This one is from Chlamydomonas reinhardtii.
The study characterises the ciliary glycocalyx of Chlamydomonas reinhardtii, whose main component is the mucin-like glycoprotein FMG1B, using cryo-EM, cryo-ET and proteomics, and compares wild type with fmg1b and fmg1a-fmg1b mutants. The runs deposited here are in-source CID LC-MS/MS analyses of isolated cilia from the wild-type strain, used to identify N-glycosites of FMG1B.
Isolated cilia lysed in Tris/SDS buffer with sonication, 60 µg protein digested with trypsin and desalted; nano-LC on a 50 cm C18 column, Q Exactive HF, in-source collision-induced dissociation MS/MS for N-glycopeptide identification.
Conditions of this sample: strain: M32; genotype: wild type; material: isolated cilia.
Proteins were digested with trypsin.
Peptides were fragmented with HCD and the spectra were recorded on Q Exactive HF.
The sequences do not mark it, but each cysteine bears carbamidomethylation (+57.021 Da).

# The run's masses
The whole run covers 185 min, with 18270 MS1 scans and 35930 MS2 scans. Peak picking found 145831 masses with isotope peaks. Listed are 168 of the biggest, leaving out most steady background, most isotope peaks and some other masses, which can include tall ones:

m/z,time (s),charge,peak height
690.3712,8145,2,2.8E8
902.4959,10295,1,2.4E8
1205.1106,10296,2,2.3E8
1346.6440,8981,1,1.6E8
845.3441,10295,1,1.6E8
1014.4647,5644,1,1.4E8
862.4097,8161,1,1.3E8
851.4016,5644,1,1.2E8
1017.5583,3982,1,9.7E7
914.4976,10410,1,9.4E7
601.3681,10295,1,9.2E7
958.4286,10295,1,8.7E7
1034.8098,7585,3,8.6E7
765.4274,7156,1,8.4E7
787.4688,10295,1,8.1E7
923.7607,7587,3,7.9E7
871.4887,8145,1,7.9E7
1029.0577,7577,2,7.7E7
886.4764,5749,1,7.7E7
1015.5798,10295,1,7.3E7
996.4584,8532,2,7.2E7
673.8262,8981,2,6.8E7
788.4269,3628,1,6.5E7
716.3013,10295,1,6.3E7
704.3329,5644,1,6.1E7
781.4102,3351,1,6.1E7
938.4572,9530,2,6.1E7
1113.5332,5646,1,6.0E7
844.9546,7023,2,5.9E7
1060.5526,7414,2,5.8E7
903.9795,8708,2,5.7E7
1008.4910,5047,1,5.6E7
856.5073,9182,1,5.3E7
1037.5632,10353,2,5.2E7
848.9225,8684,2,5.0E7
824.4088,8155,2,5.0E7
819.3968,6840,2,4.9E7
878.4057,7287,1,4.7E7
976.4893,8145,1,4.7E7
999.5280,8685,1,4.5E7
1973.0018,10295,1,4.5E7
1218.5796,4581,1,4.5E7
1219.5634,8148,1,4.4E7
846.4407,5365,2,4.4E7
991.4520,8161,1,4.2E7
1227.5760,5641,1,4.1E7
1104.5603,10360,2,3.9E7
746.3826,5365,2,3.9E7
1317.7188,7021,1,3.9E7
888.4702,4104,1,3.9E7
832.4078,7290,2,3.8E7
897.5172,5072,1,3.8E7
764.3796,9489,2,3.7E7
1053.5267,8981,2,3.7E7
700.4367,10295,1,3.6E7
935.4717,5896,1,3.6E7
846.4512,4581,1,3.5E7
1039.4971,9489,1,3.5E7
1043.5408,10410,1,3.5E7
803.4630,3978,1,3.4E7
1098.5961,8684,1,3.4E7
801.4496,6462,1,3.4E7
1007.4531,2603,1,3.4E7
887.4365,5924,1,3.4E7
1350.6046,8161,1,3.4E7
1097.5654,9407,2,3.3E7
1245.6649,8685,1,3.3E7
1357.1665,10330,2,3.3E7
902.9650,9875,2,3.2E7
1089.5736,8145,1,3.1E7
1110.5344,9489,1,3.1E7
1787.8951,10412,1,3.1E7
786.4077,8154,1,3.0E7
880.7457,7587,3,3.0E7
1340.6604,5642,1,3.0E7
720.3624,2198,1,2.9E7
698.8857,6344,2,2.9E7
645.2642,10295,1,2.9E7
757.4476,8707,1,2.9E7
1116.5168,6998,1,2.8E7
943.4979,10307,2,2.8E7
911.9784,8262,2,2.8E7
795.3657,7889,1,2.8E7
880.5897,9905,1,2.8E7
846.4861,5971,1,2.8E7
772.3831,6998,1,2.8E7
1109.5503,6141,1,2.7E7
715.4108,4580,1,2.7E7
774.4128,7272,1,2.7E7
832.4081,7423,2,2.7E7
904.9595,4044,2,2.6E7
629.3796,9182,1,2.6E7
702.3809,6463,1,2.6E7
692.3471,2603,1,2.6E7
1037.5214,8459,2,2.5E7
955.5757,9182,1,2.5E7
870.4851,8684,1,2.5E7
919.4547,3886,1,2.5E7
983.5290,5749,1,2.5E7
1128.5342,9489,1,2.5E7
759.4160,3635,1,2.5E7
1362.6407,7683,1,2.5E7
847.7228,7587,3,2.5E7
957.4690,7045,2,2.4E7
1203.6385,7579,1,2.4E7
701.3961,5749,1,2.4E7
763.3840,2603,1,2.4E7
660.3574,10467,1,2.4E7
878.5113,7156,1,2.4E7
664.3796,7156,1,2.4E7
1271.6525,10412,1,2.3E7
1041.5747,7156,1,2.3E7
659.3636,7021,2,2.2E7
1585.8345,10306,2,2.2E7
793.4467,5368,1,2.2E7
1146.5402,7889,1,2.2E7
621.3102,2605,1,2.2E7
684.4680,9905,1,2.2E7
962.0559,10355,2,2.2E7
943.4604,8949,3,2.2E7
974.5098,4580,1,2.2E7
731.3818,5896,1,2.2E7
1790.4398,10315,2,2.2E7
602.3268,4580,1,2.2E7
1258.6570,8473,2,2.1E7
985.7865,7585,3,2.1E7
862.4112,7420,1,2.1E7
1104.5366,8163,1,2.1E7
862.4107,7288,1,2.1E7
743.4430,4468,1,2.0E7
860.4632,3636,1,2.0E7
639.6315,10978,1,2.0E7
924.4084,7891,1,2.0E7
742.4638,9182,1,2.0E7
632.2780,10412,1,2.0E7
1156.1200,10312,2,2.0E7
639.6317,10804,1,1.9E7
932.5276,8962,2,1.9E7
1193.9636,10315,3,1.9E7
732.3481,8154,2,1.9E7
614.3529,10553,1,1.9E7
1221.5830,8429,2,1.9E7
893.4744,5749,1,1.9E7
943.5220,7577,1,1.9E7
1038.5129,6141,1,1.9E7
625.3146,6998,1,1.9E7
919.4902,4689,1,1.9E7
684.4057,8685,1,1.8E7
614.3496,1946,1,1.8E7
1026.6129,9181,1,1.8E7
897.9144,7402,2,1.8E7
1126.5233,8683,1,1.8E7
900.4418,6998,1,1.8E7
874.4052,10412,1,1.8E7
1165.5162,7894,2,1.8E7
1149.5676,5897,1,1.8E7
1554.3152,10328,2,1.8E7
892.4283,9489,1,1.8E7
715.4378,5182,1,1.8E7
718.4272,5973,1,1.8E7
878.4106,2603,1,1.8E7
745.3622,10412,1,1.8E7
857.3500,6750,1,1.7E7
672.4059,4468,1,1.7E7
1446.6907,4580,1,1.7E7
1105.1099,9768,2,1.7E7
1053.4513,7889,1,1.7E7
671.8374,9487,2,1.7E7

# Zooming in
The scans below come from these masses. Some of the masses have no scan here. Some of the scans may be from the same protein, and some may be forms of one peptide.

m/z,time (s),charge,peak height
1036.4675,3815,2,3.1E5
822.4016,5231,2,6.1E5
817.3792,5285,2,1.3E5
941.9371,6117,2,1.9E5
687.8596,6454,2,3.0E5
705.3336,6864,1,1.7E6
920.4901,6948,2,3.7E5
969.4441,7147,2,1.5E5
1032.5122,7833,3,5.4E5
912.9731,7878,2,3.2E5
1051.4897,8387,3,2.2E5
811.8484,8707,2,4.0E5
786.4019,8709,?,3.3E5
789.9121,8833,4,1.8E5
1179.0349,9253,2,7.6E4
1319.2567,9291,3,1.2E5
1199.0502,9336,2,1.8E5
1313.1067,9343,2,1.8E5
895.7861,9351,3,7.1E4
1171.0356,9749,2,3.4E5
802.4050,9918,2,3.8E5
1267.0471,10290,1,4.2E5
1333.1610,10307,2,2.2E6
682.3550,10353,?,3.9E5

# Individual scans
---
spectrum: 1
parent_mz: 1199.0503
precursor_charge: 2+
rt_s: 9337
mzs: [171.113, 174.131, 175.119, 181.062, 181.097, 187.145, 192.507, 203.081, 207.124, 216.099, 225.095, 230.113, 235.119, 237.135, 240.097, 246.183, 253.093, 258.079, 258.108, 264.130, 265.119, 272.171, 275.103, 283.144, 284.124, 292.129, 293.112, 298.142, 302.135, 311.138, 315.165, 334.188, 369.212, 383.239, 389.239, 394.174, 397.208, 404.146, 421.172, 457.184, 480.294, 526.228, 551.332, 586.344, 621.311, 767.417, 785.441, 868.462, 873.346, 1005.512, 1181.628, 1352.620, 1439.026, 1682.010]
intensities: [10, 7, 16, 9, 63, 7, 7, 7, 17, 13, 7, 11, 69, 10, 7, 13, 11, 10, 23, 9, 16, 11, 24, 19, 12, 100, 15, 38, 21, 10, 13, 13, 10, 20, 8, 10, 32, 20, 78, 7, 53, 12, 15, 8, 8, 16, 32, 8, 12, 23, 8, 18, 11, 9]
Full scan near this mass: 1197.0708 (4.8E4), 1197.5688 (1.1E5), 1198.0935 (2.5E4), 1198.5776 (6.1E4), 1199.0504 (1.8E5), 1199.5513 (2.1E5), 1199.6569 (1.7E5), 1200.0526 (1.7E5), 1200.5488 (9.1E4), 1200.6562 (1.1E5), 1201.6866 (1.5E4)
Annotated peaks: y2 246.183; a2 264.130; b2-NH3 275.103; b2 292.129; int. EAP 298.142; int. TNV 315.165; int. PHV 334.188; y3 383.239; b3-NH3 404.146; b3 421.172; y4 480.294; int. YFTN 526.228; y5 551.332; y7 767.417; y8 868.462; y9 1005.512; y12 1352.620
Shortlist:
1. YQEYFTNVTMDHTSEAPHVK [0.99]
From: Dynein, 70 kDa intermediate chain, flagellar outer arm (ODA6, P27766)

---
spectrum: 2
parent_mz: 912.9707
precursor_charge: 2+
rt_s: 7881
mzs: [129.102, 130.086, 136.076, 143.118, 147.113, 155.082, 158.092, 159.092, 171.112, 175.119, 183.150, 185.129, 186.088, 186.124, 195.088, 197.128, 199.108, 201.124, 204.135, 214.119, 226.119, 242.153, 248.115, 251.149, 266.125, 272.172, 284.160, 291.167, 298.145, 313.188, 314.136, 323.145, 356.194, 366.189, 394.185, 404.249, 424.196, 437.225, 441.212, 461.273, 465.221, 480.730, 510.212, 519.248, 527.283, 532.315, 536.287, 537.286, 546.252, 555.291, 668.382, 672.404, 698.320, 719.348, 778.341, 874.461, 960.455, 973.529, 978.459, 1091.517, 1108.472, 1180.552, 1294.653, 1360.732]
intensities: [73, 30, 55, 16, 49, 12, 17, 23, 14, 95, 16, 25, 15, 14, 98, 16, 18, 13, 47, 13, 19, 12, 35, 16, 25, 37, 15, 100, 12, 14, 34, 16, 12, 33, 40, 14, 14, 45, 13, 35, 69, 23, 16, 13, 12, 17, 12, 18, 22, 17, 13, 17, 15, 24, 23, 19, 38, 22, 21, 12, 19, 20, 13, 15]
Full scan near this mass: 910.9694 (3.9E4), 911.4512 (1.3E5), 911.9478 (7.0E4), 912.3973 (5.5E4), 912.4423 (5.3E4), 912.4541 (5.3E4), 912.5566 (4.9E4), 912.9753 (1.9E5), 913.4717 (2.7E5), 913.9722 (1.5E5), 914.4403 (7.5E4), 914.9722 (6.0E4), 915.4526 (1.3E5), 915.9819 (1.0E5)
Annotated peaks: y1-H2O 129.102; y1-NH3 130.086; int. GI-CO 143.118; y1 147.113; int. GI 171.112; int. AL 185.129; int. GAG 186.088; y2-H2O 186.124; b2 195.088; int. PT 199.108; int. LS 201.124; y2 204.135; b3-H2O 248.115; b3 266.125; y3 291.167; int. ALAG 313.188; int. PTD 314.136; b4 323.145; a5 366.189; b5 394.185; y4 404.249; a6 437.225; y5 461.273; b6 465.221; b11-H2O++ 480.730; y6 532.315; b12-H2O++ 546.252; b9 778.341; b11-H2O 960.455; b11 978.459; b13 1180.552; y14 1360.732
Shortlist:
1. HGAGAAPTDLSMALAGISGK [0.99]
From: Flagellar associated protein (CHLRE_12g518050v5, A0A2K3D3W4)

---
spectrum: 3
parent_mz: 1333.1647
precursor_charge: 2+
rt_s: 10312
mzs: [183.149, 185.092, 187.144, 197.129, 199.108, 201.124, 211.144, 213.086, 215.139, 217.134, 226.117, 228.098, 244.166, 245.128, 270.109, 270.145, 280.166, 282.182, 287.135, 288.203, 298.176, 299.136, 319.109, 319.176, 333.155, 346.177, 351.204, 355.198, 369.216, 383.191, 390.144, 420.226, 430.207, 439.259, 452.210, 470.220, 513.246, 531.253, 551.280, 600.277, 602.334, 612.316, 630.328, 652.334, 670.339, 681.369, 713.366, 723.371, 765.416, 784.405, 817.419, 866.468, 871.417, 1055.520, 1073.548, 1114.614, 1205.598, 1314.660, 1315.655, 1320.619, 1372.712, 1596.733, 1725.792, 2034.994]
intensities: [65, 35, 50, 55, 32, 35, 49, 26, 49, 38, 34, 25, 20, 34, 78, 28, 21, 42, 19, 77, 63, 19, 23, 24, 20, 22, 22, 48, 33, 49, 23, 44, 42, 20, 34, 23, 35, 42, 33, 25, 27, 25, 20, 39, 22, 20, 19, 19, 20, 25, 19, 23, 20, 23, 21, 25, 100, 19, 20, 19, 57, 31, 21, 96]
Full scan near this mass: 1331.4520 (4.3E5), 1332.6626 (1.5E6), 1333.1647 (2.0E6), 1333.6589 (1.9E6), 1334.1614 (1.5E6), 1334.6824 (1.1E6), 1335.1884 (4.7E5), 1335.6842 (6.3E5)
Annotated peaks: b2 199.108; int. AQS 287.135; int. FGQ 333.155; b3 346.177; int. PFGQ 430.207; int. PVLE 439.259; b5-H2O 513.246; b5 531.253; a6 602.334; b6-H2O 612.316; b6 630.328; y8 817.419; y12 1205.598; y13 1320.619; y15 1596.733; y16 1725.792; y19 2034.994
Shortlist:
1. TPFGQVPVLEFEDGSMLAQSGAIDR isolated at M+1 [0.90]
From: Uncharacterized protein (CHLRE_16g682725v5, A8JBB4)

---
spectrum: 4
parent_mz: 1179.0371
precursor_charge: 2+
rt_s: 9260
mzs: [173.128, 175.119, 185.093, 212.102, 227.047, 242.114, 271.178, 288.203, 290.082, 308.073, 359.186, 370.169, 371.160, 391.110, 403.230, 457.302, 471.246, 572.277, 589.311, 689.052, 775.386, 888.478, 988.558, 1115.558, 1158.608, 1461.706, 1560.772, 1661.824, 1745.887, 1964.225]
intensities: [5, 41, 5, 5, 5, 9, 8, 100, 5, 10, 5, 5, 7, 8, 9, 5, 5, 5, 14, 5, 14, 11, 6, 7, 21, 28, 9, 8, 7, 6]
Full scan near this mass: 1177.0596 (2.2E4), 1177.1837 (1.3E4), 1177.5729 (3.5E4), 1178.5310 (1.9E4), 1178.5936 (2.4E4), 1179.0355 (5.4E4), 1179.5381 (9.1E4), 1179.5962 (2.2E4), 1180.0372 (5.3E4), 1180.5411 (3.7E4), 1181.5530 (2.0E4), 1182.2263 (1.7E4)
Annotated peaks: y1 175.119; b3-H2O 242.114; y2-NH3 271.178; y2 288.203; int. EC 290.082; int. CM[+15.9949] 308.073; b4-H2O 371.160; y3 403.230; y4-NH3 572.277; y4 589.311; y5 775.386; y6 888.478; y9 1158.608; y12 1461.706; y13 1560.772; y14 1661.824
Shortlist:
1. TGTECM[+15.9949]TVSTDGNVLWWDLR [0.99]
From: Dynein, 70 kDa intermediate chain, flagellar outer arm (ODA6, P27766)

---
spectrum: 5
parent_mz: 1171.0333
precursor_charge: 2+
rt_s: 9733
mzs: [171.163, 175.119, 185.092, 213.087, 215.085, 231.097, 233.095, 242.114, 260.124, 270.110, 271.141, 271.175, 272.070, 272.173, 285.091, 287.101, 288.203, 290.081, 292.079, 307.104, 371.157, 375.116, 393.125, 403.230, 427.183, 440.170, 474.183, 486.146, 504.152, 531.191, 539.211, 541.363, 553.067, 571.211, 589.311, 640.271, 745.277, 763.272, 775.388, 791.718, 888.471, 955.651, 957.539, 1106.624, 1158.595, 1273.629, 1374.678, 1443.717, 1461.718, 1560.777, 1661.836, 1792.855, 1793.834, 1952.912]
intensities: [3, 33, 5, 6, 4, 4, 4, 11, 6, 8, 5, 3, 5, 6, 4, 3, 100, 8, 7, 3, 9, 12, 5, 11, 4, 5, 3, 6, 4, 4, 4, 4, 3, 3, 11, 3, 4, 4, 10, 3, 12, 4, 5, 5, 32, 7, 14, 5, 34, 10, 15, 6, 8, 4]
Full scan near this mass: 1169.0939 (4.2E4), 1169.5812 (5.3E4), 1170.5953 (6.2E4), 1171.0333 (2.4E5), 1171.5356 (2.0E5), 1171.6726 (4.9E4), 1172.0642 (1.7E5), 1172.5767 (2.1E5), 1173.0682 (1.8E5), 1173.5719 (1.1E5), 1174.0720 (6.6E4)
Against scan 4, this peptide measures about 16.01 Da lighter. Recurring here: scan 4's y3, y4, y5, y6, y9, y12, y13 and y14.
Annotated peaks: y1 175.119; int. TE-H2O 213.087; int. MT-H2O 215.085; int. TE 231.097; int. MT 233.095; b3-H2O 242.114; b3 260.124; int. GNV 271.141; y2-NH3 271.175; int. EC-H2O 272.070; int. DGN 287.101; y2 288.203; int. EC 290.081; int. CM 292.079; b4-H2O 371.157; int. CMT-H2O 375.116; int. CMT 393.125; y3 403.230; b5-H2O 531.191; y4 589.311; b7-H2O 763.272; y5 775.388; y6 888.471; y9 1158.595; y10 1273.629; y11 1374.678; y12 1461.718; y13 1560.777; y14 1661.836; y15 1792.855; y16 1952.912
Shortlist:
1. TGTECMTVSTDGNVLWWDLR [0.99]
From: Dynein, 70 kDa intermediate chain, flagellar outer arm (ODA6, P27766)

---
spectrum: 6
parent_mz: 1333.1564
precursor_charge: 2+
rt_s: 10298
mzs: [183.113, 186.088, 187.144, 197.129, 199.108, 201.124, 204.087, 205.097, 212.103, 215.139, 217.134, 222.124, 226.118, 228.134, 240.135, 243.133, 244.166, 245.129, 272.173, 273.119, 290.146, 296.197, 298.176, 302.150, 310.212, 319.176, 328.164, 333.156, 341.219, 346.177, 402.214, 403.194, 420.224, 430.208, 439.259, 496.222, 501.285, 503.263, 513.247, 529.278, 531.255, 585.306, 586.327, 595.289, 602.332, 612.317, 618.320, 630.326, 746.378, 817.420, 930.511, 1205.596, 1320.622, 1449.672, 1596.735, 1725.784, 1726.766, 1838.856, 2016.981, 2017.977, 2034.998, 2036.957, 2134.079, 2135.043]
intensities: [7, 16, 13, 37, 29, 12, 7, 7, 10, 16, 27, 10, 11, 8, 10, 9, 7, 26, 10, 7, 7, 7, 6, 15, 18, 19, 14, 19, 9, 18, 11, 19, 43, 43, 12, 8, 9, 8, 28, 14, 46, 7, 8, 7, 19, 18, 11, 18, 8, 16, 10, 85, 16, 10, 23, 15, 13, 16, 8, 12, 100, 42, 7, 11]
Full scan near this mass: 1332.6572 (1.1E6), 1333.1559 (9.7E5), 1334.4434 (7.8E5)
Annotated peaks: int. GQ 186.088; int. VP 197.129; b2 199.108; int. FG 205.097; int. LE-CO 215.139; int. PF-CO 217.134; int. QV 228.134; int. LE 243.133; int. PF 245.129; y2-NH3 273.119; y2 290.146; int. VPV 296.197; int. PFG 302.150; int. PVL 310.212; b3-H2O 328.164; int. FGQ 333.156; b3 346.177; b4 403.194; int. PFGQ 430.208; int. PVLE 439.259; a5 503.263; b5-H2O 513.247; int. PFGQV 529.278; b5 531.255; int. PVLEF 586.327; a6 602.332; b6-H2O 612.317; y6 618.320; b6 630.326; y7 746.378; y8 817.420; y9 930.511; y12 1205.596; y13 1320.622; y14 1449.672; y15 1596.735; y16 1725.784; y17 1838.856; y19-H2O 2016.981; y19-NH3 2017.977; y19 2034.998; y20 2134.079
Shortlist:
1. TPFGQVPVLEFEDGSMLAQSGAIDR isolated at M+1 [0.99]
From: Uncharacterized protein (CHLRE_16g682725v5, A8JBB4)

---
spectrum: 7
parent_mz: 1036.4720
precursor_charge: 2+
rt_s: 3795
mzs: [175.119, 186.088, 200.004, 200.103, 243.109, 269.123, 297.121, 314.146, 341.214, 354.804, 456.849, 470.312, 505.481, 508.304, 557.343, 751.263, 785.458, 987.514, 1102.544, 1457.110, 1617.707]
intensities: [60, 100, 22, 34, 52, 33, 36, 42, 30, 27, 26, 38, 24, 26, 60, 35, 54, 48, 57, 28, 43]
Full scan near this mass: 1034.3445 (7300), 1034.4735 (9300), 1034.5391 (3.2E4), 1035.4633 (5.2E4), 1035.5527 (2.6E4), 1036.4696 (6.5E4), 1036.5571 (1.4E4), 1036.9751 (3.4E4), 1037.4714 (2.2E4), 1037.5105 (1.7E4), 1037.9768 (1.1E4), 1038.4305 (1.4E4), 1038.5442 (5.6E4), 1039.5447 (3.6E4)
Annotated peaks: y1 175.119; b2 186.088; int. AGA 200.103; b3 243.109; b4-NH3 297.121; b4 314.146; y4 470.312; y5 557.343; y7 785.458; y9 987.514; y10 1102.544
Shortlist:
1. NAGAAAGGGGGGGDDSDVESPVVR [0.90]
From: SRCR domain-containing protein (CHLRE_05g240700v5, A0A2K3DT68)

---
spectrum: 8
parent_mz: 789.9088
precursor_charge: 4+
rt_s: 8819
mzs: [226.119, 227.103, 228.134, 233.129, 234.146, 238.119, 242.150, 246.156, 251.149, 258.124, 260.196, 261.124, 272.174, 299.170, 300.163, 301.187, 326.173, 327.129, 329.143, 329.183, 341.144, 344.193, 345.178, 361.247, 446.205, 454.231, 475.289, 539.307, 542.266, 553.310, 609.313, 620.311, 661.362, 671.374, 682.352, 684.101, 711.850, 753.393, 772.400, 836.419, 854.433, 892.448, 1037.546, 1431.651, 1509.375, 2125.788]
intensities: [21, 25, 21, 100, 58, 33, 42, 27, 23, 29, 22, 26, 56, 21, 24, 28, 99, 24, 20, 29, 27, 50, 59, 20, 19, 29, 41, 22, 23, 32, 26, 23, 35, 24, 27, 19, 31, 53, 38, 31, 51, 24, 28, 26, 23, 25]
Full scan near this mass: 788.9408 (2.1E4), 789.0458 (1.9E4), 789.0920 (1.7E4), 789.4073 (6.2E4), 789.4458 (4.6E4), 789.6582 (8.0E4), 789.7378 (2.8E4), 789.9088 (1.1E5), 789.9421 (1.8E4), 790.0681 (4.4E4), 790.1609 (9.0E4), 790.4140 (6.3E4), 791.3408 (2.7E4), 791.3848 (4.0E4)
Annotated peaks: y2 234.146; a3 272.174; b3 300.163; int. PVE 326.173; int. LQS 329.183; y3-H2O 344.193; y3-NH3 345.178; y4 475.289; b6 553.310; y5 661.362; b7 682.352; b8 753.393; b9-H2O 836.419; b9 854.433
Shortlist:
1. KGNGPVEATPIDISHRDPIYDFAWLQSK isolated at M+2 [0.90]
From: Dynein, 70 kDa intermediate chain, flagellar outer arm (ODA6, P27766)

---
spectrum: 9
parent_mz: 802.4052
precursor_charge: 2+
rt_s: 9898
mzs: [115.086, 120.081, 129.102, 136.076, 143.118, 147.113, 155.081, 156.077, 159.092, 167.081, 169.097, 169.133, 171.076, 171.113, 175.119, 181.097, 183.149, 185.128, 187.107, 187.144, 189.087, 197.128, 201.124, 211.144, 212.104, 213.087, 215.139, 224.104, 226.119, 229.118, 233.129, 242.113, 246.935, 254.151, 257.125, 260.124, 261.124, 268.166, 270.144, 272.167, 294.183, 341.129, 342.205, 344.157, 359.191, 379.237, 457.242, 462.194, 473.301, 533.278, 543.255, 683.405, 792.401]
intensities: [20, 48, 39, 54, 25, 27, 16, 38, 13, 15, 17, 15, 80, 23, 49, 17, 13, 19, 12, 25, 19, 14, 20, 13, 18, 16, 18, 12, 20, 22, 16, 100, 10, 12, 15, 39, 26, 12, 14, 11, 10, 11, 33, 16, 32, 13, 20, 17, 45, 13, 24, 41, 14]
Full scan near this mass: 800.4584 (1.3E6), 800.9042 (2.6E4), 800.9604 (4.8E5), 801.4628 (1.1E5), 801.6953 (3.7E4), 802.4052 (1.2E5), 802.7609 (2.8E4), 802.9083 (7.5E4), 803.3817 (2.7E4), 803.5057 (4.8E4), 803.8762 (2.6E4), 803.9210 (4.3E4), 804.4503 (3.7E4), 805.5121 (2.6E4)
Annotated peaks: none made
Shortlist: unassigned

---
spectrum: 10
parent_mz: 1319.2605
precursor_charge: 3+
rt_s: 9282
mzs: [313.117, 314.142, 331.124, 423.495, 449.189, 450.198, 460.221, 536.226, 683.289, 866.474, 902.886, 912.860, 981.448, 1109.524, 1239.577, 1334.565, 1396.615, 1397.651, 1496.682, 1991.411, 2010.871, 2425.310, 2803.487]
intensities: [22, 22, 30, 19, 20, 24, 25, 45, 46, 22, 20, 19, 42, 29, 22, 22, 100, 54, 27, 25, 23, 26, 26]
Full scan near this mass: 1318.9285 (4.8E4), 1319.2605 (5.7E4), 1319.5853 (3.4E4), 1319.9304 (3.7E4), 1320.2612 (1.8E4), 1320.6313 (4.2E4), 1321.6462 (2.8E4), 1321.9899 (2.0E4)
Annotated peaks: b3-H2O 313.117; int. QGQ 314.142; b3 331.124; y3 449.189; y4 536.226; y5 683.289; y8 981.448; y9 1109.524; y12 1396.615
Shortlist:
1. NSETTVGGVCLEYDTNAGPTNFMVGTEQGQIFSCNR isolated at M+2 [0.50]
2. NSETTVGGVCLEYDTNAGPTN[+0.9840]FMVGTEQGQIFSCNR isolated at M+1 [0.05]
3. none of these [0.45]
From: Dynein, 70 kDa intermediate chain, flagellar outer arm (ODA6, P27766), if the peptide is right

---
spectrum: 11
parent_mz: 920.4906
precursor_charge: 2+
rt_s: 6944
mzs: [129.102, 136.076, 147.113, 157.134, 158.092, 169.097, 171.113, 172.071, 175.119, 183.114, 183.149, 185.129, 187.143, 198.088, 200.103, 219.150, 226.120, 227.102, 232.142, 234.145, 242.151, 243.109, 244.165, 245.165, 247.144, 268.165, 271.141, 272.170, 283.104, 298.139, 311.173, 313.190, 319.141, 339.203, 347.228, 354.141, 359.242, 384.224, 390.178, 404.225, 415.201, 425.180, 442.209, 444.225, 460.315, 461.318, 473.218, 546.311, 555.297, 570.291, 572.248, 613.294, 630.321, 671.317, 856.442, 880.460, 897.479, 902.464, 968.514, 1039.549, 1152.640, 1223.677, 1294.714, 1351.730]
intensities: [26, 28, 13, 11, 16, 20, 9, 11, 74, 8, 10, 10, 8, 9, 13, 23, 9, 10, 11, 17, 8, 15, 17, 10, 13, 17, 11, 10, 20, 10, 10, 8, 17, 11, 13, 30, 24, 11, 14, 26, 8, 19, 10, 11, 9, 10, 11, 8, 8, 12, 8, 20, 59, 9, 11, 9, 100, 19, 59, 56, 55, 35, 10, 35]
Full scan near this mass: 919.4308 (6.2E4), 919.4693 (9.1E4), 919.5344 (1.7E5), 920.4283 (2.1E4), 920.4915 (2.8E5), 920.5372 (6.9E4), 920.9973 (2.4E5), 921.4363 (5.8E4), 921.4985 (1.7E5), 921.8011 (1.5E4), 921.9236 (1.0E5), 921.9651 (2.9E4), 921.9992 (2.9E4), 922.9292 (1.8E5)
Annotated peaks: int. AL-CO 157.134; y1-NH3 158.092; int. AP 169.097; int. AV 171.113; int. GN 172.071; y1 175.119; int. AL 185.129; int. AGA 200.103; a2 219.150; int. PE 227.102; y2 232.142; int. GNA 243.109; b2 247.144; int. PAV 268.165; int. AGAA 271.141; int. PEA 298.139; int. AAPA 311.173; int. FGN 319.141; int. APAV 339.203; int. FGNA 390.178; y4 404.225; y6-NH3 613.294; y6 630.321; b8-NH3 671.317; y9-NH3 880.460; y9 897.479; y10 968.514; y11 1039.549; y12 1152.640; y13 1223.677; y14 1294.714; y15 1351.730
Shortlist:
1. VFGNAGAALAAPAVPEATGR [0.99]
From: Flagellar associated protein (CHLRE_12g518050v5, A0A2K3D3W4)

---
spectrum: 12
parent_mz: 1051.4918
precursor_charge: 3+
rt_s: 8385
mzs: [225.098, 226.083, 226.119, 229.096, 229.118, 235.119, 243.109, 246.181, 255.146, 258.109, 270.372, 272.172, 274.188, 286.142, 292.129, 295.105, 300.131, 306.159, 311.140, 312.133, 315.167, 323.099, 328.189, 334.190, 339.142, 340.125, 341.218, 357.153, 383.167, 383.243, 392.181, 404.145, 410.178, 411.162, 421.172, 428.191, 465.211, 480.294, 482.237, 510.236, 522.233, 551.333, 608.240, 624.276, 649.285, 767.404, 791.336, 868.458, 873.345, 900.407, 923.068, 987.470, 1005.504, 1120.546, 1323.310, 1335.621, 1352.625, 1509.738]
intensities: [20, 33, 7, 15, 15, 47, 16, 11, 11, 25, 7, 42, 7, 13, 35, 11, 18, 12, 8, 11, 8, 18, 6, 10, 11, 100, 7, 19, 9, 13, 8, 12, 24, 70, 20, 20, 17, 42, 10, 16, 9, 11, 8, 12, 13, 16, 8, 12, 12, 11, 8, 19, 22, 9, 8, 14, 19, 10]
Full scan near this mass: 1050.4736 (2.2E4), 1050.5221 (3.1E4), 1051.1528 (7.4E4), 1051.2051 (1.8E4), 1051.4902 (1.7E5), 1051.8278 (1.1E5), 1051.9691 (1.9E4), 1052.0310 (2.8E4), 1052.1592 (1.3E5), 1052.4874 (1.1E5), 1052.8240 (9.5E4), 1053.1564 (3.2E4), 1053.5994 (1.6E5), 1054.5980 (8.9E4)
Annotated peaks: b2-H2O 225.098; b2-NH3 226.083; int. DI 229.118; int. PH 235.119; b2 243.109; y2 246.181; int. QE 258.109; int. AVD 286.142; int. YQ 292.129; int. NNA 300.131; int. APH 306.159; int. YF 311.140; int. TNV 315.167; int. VDI 328.189; int. PHV 334.190; b3-H2O 339.142; b3-NH3 340.125; b3 357.153; y3 383.243; int. DIY 392.181; b4-H2O 410.178; b4-NH3 411.162; int. YQE 421.172; b4 428.191; y4 480.294; b5-NH3 510.236; y5 551.333; b6-H2O 624.276; y7 767.404; y8 868.458; b8-H2O 900.407; y9 1005.504; y10 1120.546; y12-NH3 1335.621; y12 1352.625
Shortlist:
1. QNNAVDIYQEYFTNVTMDHTSEAPHVK isolated at M+1 [0.85]
2. none of these [0.15]
From: Dynein, 70 kDa intermediate chain, flagellar outer arm (ODA6, P27766)

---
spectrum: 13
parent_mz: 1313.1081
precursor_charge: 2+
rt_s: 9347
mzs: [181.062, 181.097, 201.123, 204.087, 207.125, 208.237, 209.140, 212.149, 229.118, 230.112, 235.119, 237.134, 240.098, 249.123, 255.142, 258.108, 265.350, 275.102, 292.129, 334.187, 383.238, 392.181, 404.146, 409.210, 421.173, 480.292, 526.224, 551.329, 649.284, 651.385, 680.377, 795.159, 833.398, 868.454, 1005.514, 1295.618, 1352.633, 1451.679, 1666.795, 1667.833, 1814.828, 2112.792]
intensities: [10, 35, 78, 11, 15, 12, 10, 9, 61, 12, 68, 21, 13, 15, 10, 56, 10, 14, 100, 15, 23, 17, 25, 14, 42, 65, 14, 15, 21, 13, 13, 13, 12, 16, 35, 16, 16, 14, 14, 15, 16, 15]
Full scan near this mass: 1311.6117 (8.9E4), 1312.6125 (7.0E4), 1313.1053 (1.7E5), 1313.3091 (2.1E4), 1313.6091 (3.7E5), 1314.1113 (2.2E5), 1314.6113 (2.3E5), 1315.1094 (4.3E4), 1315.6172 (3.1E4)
Against scan 1, this peptide measures about 228.12 Da heavier. The peaks in common include that scan's y3, y4, y5, y8, y9 and y12. Moved by the same mass: that scan's b3 to 649.284 (b5 here).
Annotated peaks: a2 201.123; b2 229.118; int. PHV 334.187; y3 383.238; b3 392.181; int. YQE 421.173; y4 480.292; y5 551.329; b5 649.284; y6 680.377; y8 868.454; y9 1005.514; y12 1352.633; y13 1451.679; y15 1666.795
Shortlist:
1. DIYQEYFTNVTMDHTSEAPHVK [0.99]
From: Dynein, 70 kDa intermediate chain, flagellar outer arm (ODA6, P27766)

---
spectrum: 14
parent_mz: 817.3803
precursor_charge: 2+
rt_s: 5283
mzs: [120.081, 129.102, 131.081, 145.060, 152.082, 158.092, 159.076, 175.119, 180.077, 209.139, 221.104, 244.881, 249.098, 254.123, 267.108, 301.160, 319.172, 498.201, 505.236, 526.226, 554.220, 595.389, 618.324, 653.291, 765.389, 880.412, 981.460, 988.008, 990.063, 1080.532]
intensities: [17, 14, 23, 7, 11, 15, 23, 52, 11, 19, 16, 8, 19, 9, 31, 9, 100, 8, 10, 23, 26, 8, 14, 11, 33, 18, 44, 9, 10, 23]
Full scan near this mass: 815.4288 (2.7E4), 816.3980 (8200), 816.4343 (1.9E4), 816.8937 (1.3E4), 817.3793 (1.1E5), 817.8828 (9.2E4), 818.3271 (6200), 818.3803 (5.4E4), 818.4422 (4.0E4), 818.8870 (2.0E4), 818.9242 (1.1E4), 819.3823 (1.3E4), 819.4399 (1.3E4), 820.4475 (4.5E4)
Annotated peaks: immonium F 120.081; a2 131.081; int. GS 145.060; y1-NH3 158.092; b2 159.076; y1 175.119; int. EH-H2O 249.098; int. EH 267.108; y3-H2O 301.160; y3 319.172; y5 505.236; a5 526.226; b5 554.220; y6 618.324; b6 653.291; y7 765.389; y8 880.412; y9 981.460; y10 1080.532
Shortlist:
1. SAEEHVTDFIADGSR [0.99]
From: Ion transport domain-containing protein (CHLRE_02g112200v5, A0A2K3E314)

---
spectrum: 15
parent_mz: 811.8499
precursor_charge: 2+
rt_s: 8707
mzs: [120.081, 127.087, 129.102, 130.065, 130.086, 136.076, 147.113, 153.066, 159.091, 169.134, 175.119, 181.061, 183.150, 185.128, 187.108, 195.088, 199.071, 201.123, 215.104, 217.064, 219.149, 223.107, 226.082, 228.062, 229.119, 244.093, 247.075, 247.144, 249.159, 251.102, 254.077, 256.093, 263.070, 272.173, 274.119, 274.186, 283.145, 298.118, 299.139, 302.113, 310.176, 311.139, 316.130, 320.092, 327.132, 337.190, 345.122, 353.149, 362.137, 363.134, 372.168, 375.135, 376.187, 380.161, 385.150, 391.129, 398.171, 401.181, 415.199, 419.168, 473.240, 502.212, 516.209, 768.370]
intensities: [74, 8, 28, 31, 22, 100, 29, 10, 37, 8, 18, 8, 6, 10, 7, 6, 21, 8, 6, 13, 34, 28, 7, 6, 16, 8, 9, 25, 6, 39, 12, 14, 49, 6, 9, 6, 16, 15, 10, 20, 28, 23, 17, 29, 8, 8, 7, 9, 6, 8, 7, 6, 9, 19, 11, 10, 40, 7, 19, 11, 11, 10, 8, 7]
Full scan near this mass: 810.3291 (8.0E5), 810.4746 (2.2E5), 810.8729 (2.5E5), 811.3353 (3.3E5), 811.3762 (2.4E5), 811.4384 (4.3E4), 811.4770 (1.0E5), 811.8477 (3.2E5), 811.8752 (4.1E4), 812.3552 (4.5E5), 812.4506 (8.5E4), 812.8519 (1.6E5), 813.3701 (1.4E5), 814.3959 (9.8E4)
Annotated peaks: y1-H2O 129.102; y1-NH3 130.086; immonium Y 136.076; y1 147.113; immonium W 159.091; b2-CH4SO 199.071; int. DGA 244.093; b3-CH4SO 256.093; b2 263.070; y2 310.176; b3 320.092; b4-CH4SO 327.132; a4 363.134; int. DGAM 375.135; b4 391.129; int. DVW 401.181; int. WDL 415.199; y3 473.240; int. DVWD 516.209
Shortlist:
1. M[+15.9949]DGAMDVWDLYYK [0.95]
From: Dynein, 70 kDa intermediate chain, flagellar outer arm (ODA6, P27766)

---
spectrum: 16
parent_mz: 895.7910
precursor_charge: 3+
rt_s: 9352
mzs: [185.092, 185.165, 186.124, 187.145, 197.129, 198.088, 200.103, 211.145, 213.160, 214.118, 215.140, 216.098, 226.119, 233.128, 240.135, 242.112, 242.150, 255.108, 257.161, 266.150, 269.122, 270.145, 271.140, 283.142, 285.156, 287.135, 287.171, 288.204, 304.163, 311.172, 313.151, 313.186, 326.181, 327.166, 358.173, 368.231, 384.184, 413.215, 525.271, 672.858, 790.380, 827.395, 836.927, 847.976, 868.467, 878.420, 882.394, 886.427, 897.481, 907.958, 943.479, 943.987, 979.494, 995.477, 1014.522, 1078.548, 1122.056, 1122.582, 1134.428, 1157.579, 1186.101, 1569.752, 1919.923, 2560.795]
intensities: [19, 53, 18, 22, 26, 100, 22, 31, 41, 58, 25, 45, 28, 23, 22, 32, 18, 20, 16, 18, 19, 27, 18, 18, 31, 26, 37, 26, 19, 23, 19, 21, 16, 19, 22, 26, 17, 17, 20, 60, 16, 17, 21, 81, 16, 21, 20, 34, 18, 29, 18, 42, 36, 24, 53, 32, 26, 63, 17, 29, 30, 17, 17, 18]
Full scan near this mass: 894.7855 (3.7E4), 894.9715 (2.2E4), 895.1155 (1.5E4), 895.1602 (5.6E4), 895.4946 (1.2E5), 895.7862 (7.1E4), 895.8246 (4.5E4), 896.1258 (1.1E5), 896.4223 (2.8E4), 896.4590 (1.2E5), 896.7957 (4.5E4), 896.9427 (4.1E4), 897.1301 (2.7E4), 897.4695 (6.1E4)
Annotated peaks: b3-H2O 198.088; int. GAA 200.103; int. GVG 214.118; b3 216.098; int. GAAA 271.140; int. GVGA 285.156; y2-NH3 287.135; y2 304.163; y11++ 672.858; y15++ 836.927; y17++ 907.958; y18++ 943.479; b14-H2O 995.477; y20++ 1014.522; y22++ 1078.548; y23++ 1122.056; y24++ 1157.579; y25++ 1186.101
Shortlist:
1. ASGVGASGAAAAAAAAADSELLLEAERER [0.90]
From: Uncharacterized protein (CHLRE_10g424000v5, A0A2K3D9D7)

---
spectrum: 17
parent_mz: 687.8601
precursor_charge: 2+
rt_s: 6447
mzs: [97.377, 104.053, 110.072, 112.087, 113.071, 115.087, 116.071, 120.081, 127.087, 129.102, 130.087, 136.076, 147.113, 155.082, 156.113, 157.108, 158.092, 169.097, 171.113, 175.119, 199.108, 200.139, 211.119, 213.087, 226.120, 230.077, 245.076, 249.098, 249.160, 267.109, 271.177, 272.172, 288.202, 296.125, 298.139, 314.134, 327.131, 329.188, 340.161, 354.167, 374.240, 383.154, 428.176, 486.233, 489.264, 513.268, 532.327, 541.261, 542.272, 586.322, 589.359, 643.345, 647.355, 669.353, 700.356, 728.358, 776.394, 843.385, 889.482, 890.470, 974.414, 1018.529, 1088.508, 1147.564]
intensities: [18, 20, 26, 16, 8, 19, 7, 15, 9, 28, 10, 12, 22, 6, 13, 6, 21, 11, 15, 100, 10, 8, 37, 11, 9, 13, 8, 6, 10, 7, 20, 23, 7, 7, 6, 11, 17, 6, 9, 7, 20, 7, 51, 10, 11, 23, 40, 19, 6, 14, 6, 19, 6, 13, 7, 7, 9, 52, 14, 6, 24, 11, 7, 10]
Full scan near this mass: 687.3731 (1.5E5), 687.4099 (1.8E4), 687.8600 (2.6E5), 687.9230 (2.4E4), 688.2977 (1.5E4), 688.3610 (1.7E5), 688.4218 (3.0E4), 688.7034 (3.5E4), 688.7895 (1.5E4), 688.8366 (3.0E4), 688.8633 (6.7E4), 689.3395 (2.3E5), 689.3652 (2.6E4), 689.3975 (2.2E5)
Annotated peaks: immonium M 104.053; immonium R-NH3 112.087; y1-H2O 157.108; y1-NH3 158.092; y1 175.119; b2-NH3 211.119; int. ED 245.076; y2-NH3 271.177; y2 288.202; b3-NH3 340.161; b4 486.233; y4 532.327; y5 647.355; b6 728.358; y6 776.394; b7 843.385; y7 889.482; b8 974.414; y8 1018.529; y9 1147.564
Shortlist:
1. AREELEDMILR [0.99]
From: Uncharacterized protein (CHLRE_10g424000v5, A0A2K3D9D7)

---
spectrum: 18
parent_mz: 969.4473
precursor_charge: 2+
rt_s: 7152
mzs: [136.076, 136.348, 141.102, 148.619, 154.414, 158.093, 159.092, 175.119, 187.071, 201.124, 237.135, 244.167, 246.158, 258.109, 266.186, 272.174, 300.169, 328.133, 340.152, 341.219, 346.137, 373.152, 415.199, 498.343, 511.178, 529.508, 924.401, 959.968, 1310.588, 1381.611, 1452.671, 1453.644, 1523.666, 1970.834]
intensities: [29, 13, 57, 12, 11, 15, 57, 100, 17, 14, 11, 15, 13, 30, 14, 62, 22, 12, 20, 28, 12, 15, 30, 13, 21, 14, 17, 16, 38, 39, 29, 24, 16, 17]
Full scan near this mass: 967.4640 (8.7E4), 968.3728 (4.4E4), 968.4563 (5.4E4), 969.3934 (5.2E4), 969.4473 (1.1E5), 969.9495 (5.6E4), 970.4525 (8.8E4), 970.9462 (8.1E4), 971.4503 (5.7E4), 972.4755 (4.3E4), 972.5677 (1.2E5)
Annotated peaks: y1-NH3 158.093; immonium W 159.092; y1 175.119; int. DA 187.071; int. DAA 258.109; a2 272.174; b2 300.169; int. WDA 373.152; b3 415.199; y7 924.401; y11 1310.588; y12 1381.611; y13 1452.671; y14 1523.666
Shortlist:
1. LWDAAAGSELCQANFER [0.90]
From: Ion transport domain-containing protein (CHLRE_02g112200v5, A0A2K3E314)

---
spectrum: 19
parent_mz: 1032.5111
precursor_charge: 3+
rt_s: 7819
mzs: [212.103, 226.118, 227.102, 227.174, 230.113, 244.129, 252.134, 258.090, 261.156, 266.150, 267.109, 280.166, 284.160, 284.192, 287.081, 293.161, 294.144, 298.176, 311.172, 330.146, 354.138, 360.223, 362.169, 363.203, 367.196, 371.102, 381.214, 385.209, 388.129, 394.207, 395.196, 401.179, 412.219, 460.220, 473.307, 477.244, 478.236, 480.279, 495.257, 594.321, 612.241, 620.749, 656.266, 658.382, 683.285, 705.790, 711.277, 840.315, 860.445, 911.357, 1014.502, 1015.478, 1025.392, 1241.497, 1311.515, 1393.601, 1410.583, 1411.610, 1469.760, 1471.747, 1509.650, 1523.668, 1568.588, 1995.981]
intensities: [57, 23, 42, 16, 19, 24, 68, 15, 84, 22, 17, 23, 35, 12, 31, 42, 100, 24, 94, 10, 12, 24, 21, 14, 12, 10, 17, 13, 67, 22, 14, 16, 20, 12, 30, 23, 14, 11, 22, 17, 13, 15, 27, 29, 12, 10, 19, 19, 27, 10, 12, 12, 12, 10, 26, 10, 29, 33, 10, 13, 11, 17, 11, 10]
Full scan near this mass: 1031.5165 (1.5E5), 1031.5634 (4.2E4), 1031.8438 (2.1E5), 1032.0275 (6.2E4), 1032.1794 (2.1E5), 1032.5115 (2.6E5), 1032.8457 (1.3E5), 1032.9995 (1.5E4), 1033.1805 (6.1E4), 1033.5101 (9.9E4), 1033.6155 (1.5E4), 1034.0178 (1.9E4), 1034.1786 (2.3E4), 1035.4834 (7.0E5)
Annotated peaks: b2 212.103; y2-NH3 244.129; y2 261.156; int. PVT-H2O 280.166; b3-H2O 293.161; b3-NH3 294.144; int. PVT 298.176; b3 311.172; int. SEH 354.138; y3 360.223; b4-H2O 394.207; b4-NH3 395.196; int. ANTN 401.179; b4 412.219; y4 473.307; b5-H2O 495.257; b6-H2O 594.321; int. PEMSEH 711.277; y18 1995.981
Shortlist:
1. NPVTTVTQCVPEMSEHEANTNAVILVNK [0.90]
From: Dynein, 70 kDa intermediate chain, flagellar outer arm (ODA6, P27766)

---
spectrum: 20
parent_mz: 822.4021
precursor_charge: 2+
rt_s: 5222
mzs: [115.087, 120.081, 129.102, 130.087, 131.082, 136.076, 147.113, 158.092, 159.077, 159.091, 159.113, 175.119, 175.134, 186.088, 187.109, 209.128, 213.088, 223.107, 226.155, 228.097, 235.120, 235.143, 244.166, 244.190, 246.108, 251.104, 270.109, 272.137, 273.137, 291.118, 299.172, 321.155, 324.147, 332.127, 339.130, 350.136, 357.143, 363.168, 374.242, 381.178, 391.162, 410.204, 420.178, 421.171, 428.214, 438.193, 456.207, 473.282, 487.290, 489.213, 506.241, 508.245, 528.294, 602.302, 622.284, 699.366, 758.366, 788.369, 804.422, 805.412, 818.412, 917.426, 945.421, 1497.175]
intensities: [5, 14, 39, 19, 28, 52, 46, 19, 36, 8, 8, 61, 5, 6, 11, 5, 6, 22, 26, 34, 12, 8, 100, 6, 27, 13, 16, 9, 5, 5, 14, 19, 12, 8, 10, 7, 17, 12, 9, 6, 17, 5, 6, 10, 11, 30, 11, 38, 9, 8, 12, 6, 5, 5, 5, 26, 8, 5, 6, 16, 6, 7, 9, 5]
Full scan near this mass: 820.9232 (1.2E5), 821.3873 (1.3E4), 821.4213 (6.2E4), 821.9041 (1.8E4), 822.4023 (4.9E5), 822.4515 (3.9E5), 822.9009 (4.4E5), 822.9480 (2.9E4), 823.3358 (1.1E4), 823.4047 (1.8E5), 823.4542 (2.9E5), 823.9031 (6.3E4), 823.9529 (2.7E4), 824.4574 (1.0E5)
Annotated peaks: y1-H2O 129.102; y1-NH3 130.087; a2 131.082; immonium Y 136.076; y1 147.113; b2 159.077; immonium W 159.091; int. SV-CO 159.113; int. SV 187.109; int. PD 213.088; int. SY-CO 223.107; y2-H2O 226.155; b3-H2O 228.097; int. HP 235.120; y2 244.166; b3 246.108; int. SY 251.104; int. PDG 270.109; int. WH 324.147; int. PDGS 357.143; b4-H2O 391.162; y8-NH3++ 410.204; int. PDGSV 456.207; y5 487.290; b5 508.245; b6 622.284; y7 699.366; y8-H2O 818.412; a8 917.426; b8 945.421
Shortlist:
1. SASYVNWHPDGSVPK [0.99]
From: Dynein, 70 kDa intermediate chain, flagellar outer arm (ODA6, P27766)

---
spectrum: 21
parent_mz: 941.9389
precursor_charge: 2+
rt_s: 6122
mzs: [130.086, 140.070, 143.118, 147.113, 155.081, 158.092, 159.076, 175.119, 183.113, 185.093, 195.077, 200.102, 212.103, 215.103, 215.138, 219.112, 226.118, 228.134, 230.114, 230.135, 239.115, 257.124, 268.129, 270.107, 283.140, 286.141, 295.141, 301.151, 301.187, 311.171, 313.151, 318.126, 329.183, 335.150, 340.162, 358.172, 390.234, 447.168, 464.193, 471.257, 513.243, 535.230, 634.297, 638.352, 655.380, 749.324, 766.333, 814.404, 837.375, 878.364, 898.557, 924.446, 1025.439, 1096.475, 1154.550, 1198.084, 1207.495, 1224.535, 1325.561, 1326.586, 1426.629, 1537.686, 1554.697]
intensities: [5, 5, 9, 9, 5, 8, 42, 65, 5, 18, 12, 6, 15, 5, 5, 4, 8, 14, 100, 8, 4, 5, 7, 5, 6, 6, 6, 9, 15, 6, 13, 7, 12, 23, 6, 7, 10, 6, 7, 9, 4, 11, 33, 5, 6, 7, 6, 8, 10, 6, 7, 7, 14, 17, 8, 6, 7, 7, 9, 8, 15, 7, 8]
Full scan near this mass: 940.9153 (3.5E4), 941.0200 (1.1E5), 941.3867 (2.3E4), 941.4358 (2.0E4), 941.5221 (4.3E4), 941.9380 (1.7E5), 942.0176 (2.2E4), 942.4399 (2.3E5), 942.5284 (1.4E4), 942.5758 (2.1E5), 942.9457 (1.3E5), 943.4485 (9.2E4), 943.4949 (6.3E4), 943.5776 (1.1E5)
Annotated peaks: y1-NH3 158.092; b2 159.076; y1 175.119; int. QA 200.102; b3-H2O 212.103; int. DV 215.103; int. AF 219.112; int. VQ 228.134; b3 230.114; int. DVA 286.141; a4 301.187; b4-H2O 311.171; y2-NH3 318.126; b4 329.183; y2 335.150; y3-NH3 447.168; y3 464.193; y4 535.230; y5 634.297; y6 749.324; y7 878.364; y8 1025.439; y9 1096.475; y10 1224.535; y12 1426.629; y13 1554.697
Shortlist:
1. TGAVQTTQAFEDVAECR [0.99]
From: Ion transport domain-containing protein (CHLRE_02g112200v5, A0A2K3E314)
Further peaks fit a co-eluting peptide: TQAGGTDVFAVACTDGSVK/2 at m/z 942.44, with y1 147.113; b3 301.151; b4 358.172; y4 390.234; y8 837.375; y11 1154.550

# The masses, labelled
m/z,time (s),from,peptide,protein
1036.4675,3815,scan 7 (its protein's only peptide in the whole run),NAGAAAGGGGGGGDDSDVESPVVR,SRCR domain-containing protein (A0A2K3DT68) (rests on one peptide)
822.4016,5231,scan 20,SASYVNWHPDGSVPK,ODA6
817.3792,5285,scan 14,SAEEHVTDFIADGSR,Ion transport domain-containing protein (A0A2K3E314)
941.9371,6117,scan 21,TGAVQTTQAFEDVAECR,Ion transport domain-containing protein (A0A2K3E314)
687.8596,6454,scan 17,AREELEDMILR,Uncharacterized protein (A0A2K3D9D7)
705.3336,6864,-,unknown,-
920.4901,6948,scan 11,VFGNAGAALAAPAVPEATGR,Flagellar associated protein (A0A2K3D3W4)
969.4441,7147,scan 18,LWDAAAGSELCQANFER,Ion transport domain-containing protein (A0A2K3E314)
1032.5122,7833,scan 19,NPVTTVTQCVPEMSEHEANTNAVILVNK,ODA6
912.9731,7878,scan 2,HGAGAAPTDLSMALAGISGK,Flagellar associated protein (A0A2K3D3W4)
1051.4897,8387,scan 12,QNNAVDIYQEYFTNVTMDHTSEAPHVK isolated at M+1,ODA6
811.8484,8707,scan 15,M[+15.9949]DGAMDVWDLYYK,ODA6
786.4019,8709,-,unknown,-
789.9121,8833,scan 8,KGNGPVEATPIDISHRDPIYDFAWLQSK isolated at M+2,ODA6
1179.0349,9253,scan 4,TGTECM[+15.9949]TVSTDGNVLWWDLR,ODA6
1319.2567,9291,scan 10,NSETTVGGVCLEYDTNAGPTNFMVGTEQGQIFSCNR isolated at M+2 (only a guess),"ODA6, if the peptide is right"
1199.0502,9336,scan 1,YQEYFTNVTMDHTSEAPHVK,ODA6
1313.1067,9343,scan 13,DIYQEYFTNVTMDHTSEAPHVK,ODA6
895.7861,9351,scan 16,ASGVGASGAAAAAAAAADSELLLEAERER,Uncharacterized protein (A0A2K3D9D7)
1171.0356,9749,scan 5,TGTECMTVSTDGNVLWWDLR,ODA6
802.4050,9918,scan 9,unknown,-
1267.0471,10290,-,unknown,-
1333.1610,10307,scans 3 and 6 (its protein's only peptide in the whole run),TPFGQVPVLEFEDGSMLAQSGAIDR isolated at M+1,Uncharacterized protein (A8JBB4) (rests on one peptide)
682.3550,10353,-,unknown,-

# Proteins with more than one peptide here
- Scans 1, 4, 5, 8, 12, 13, 15, 19 and 20: 8 peptides of Dynein, 70 kDa intermediate chain, flagellar outer arm (ODA6, P27766). These scans cover residues 45-72, 123-149, 163-177, 248-295 and 427-439 of its 567 residues. Scan 10 may belong here too.
- Scans 2 and 11: 2 peptides of Flagellar associated protein (CHLRE_12g518050v5, A0A2K3D3W4). These scans cover residues 804-823 and 1319-1338 of its 1468 residues.
- Scans 14, 18 and 21: 3 peptides of Ion transport domain-containing protein (CHLRE_02g112200v5, A0A2K3E314). These scans cover residues 342-358, 788-802 and 1124-1140 of its 2986 residues.
- Scans 16 and 17: 2 peptides of Uncharacterized protein (CHLRE_10g424000v5, A0A2K3D9D7). These scans cover residues 366-394 and 405-415 of its 858 residues.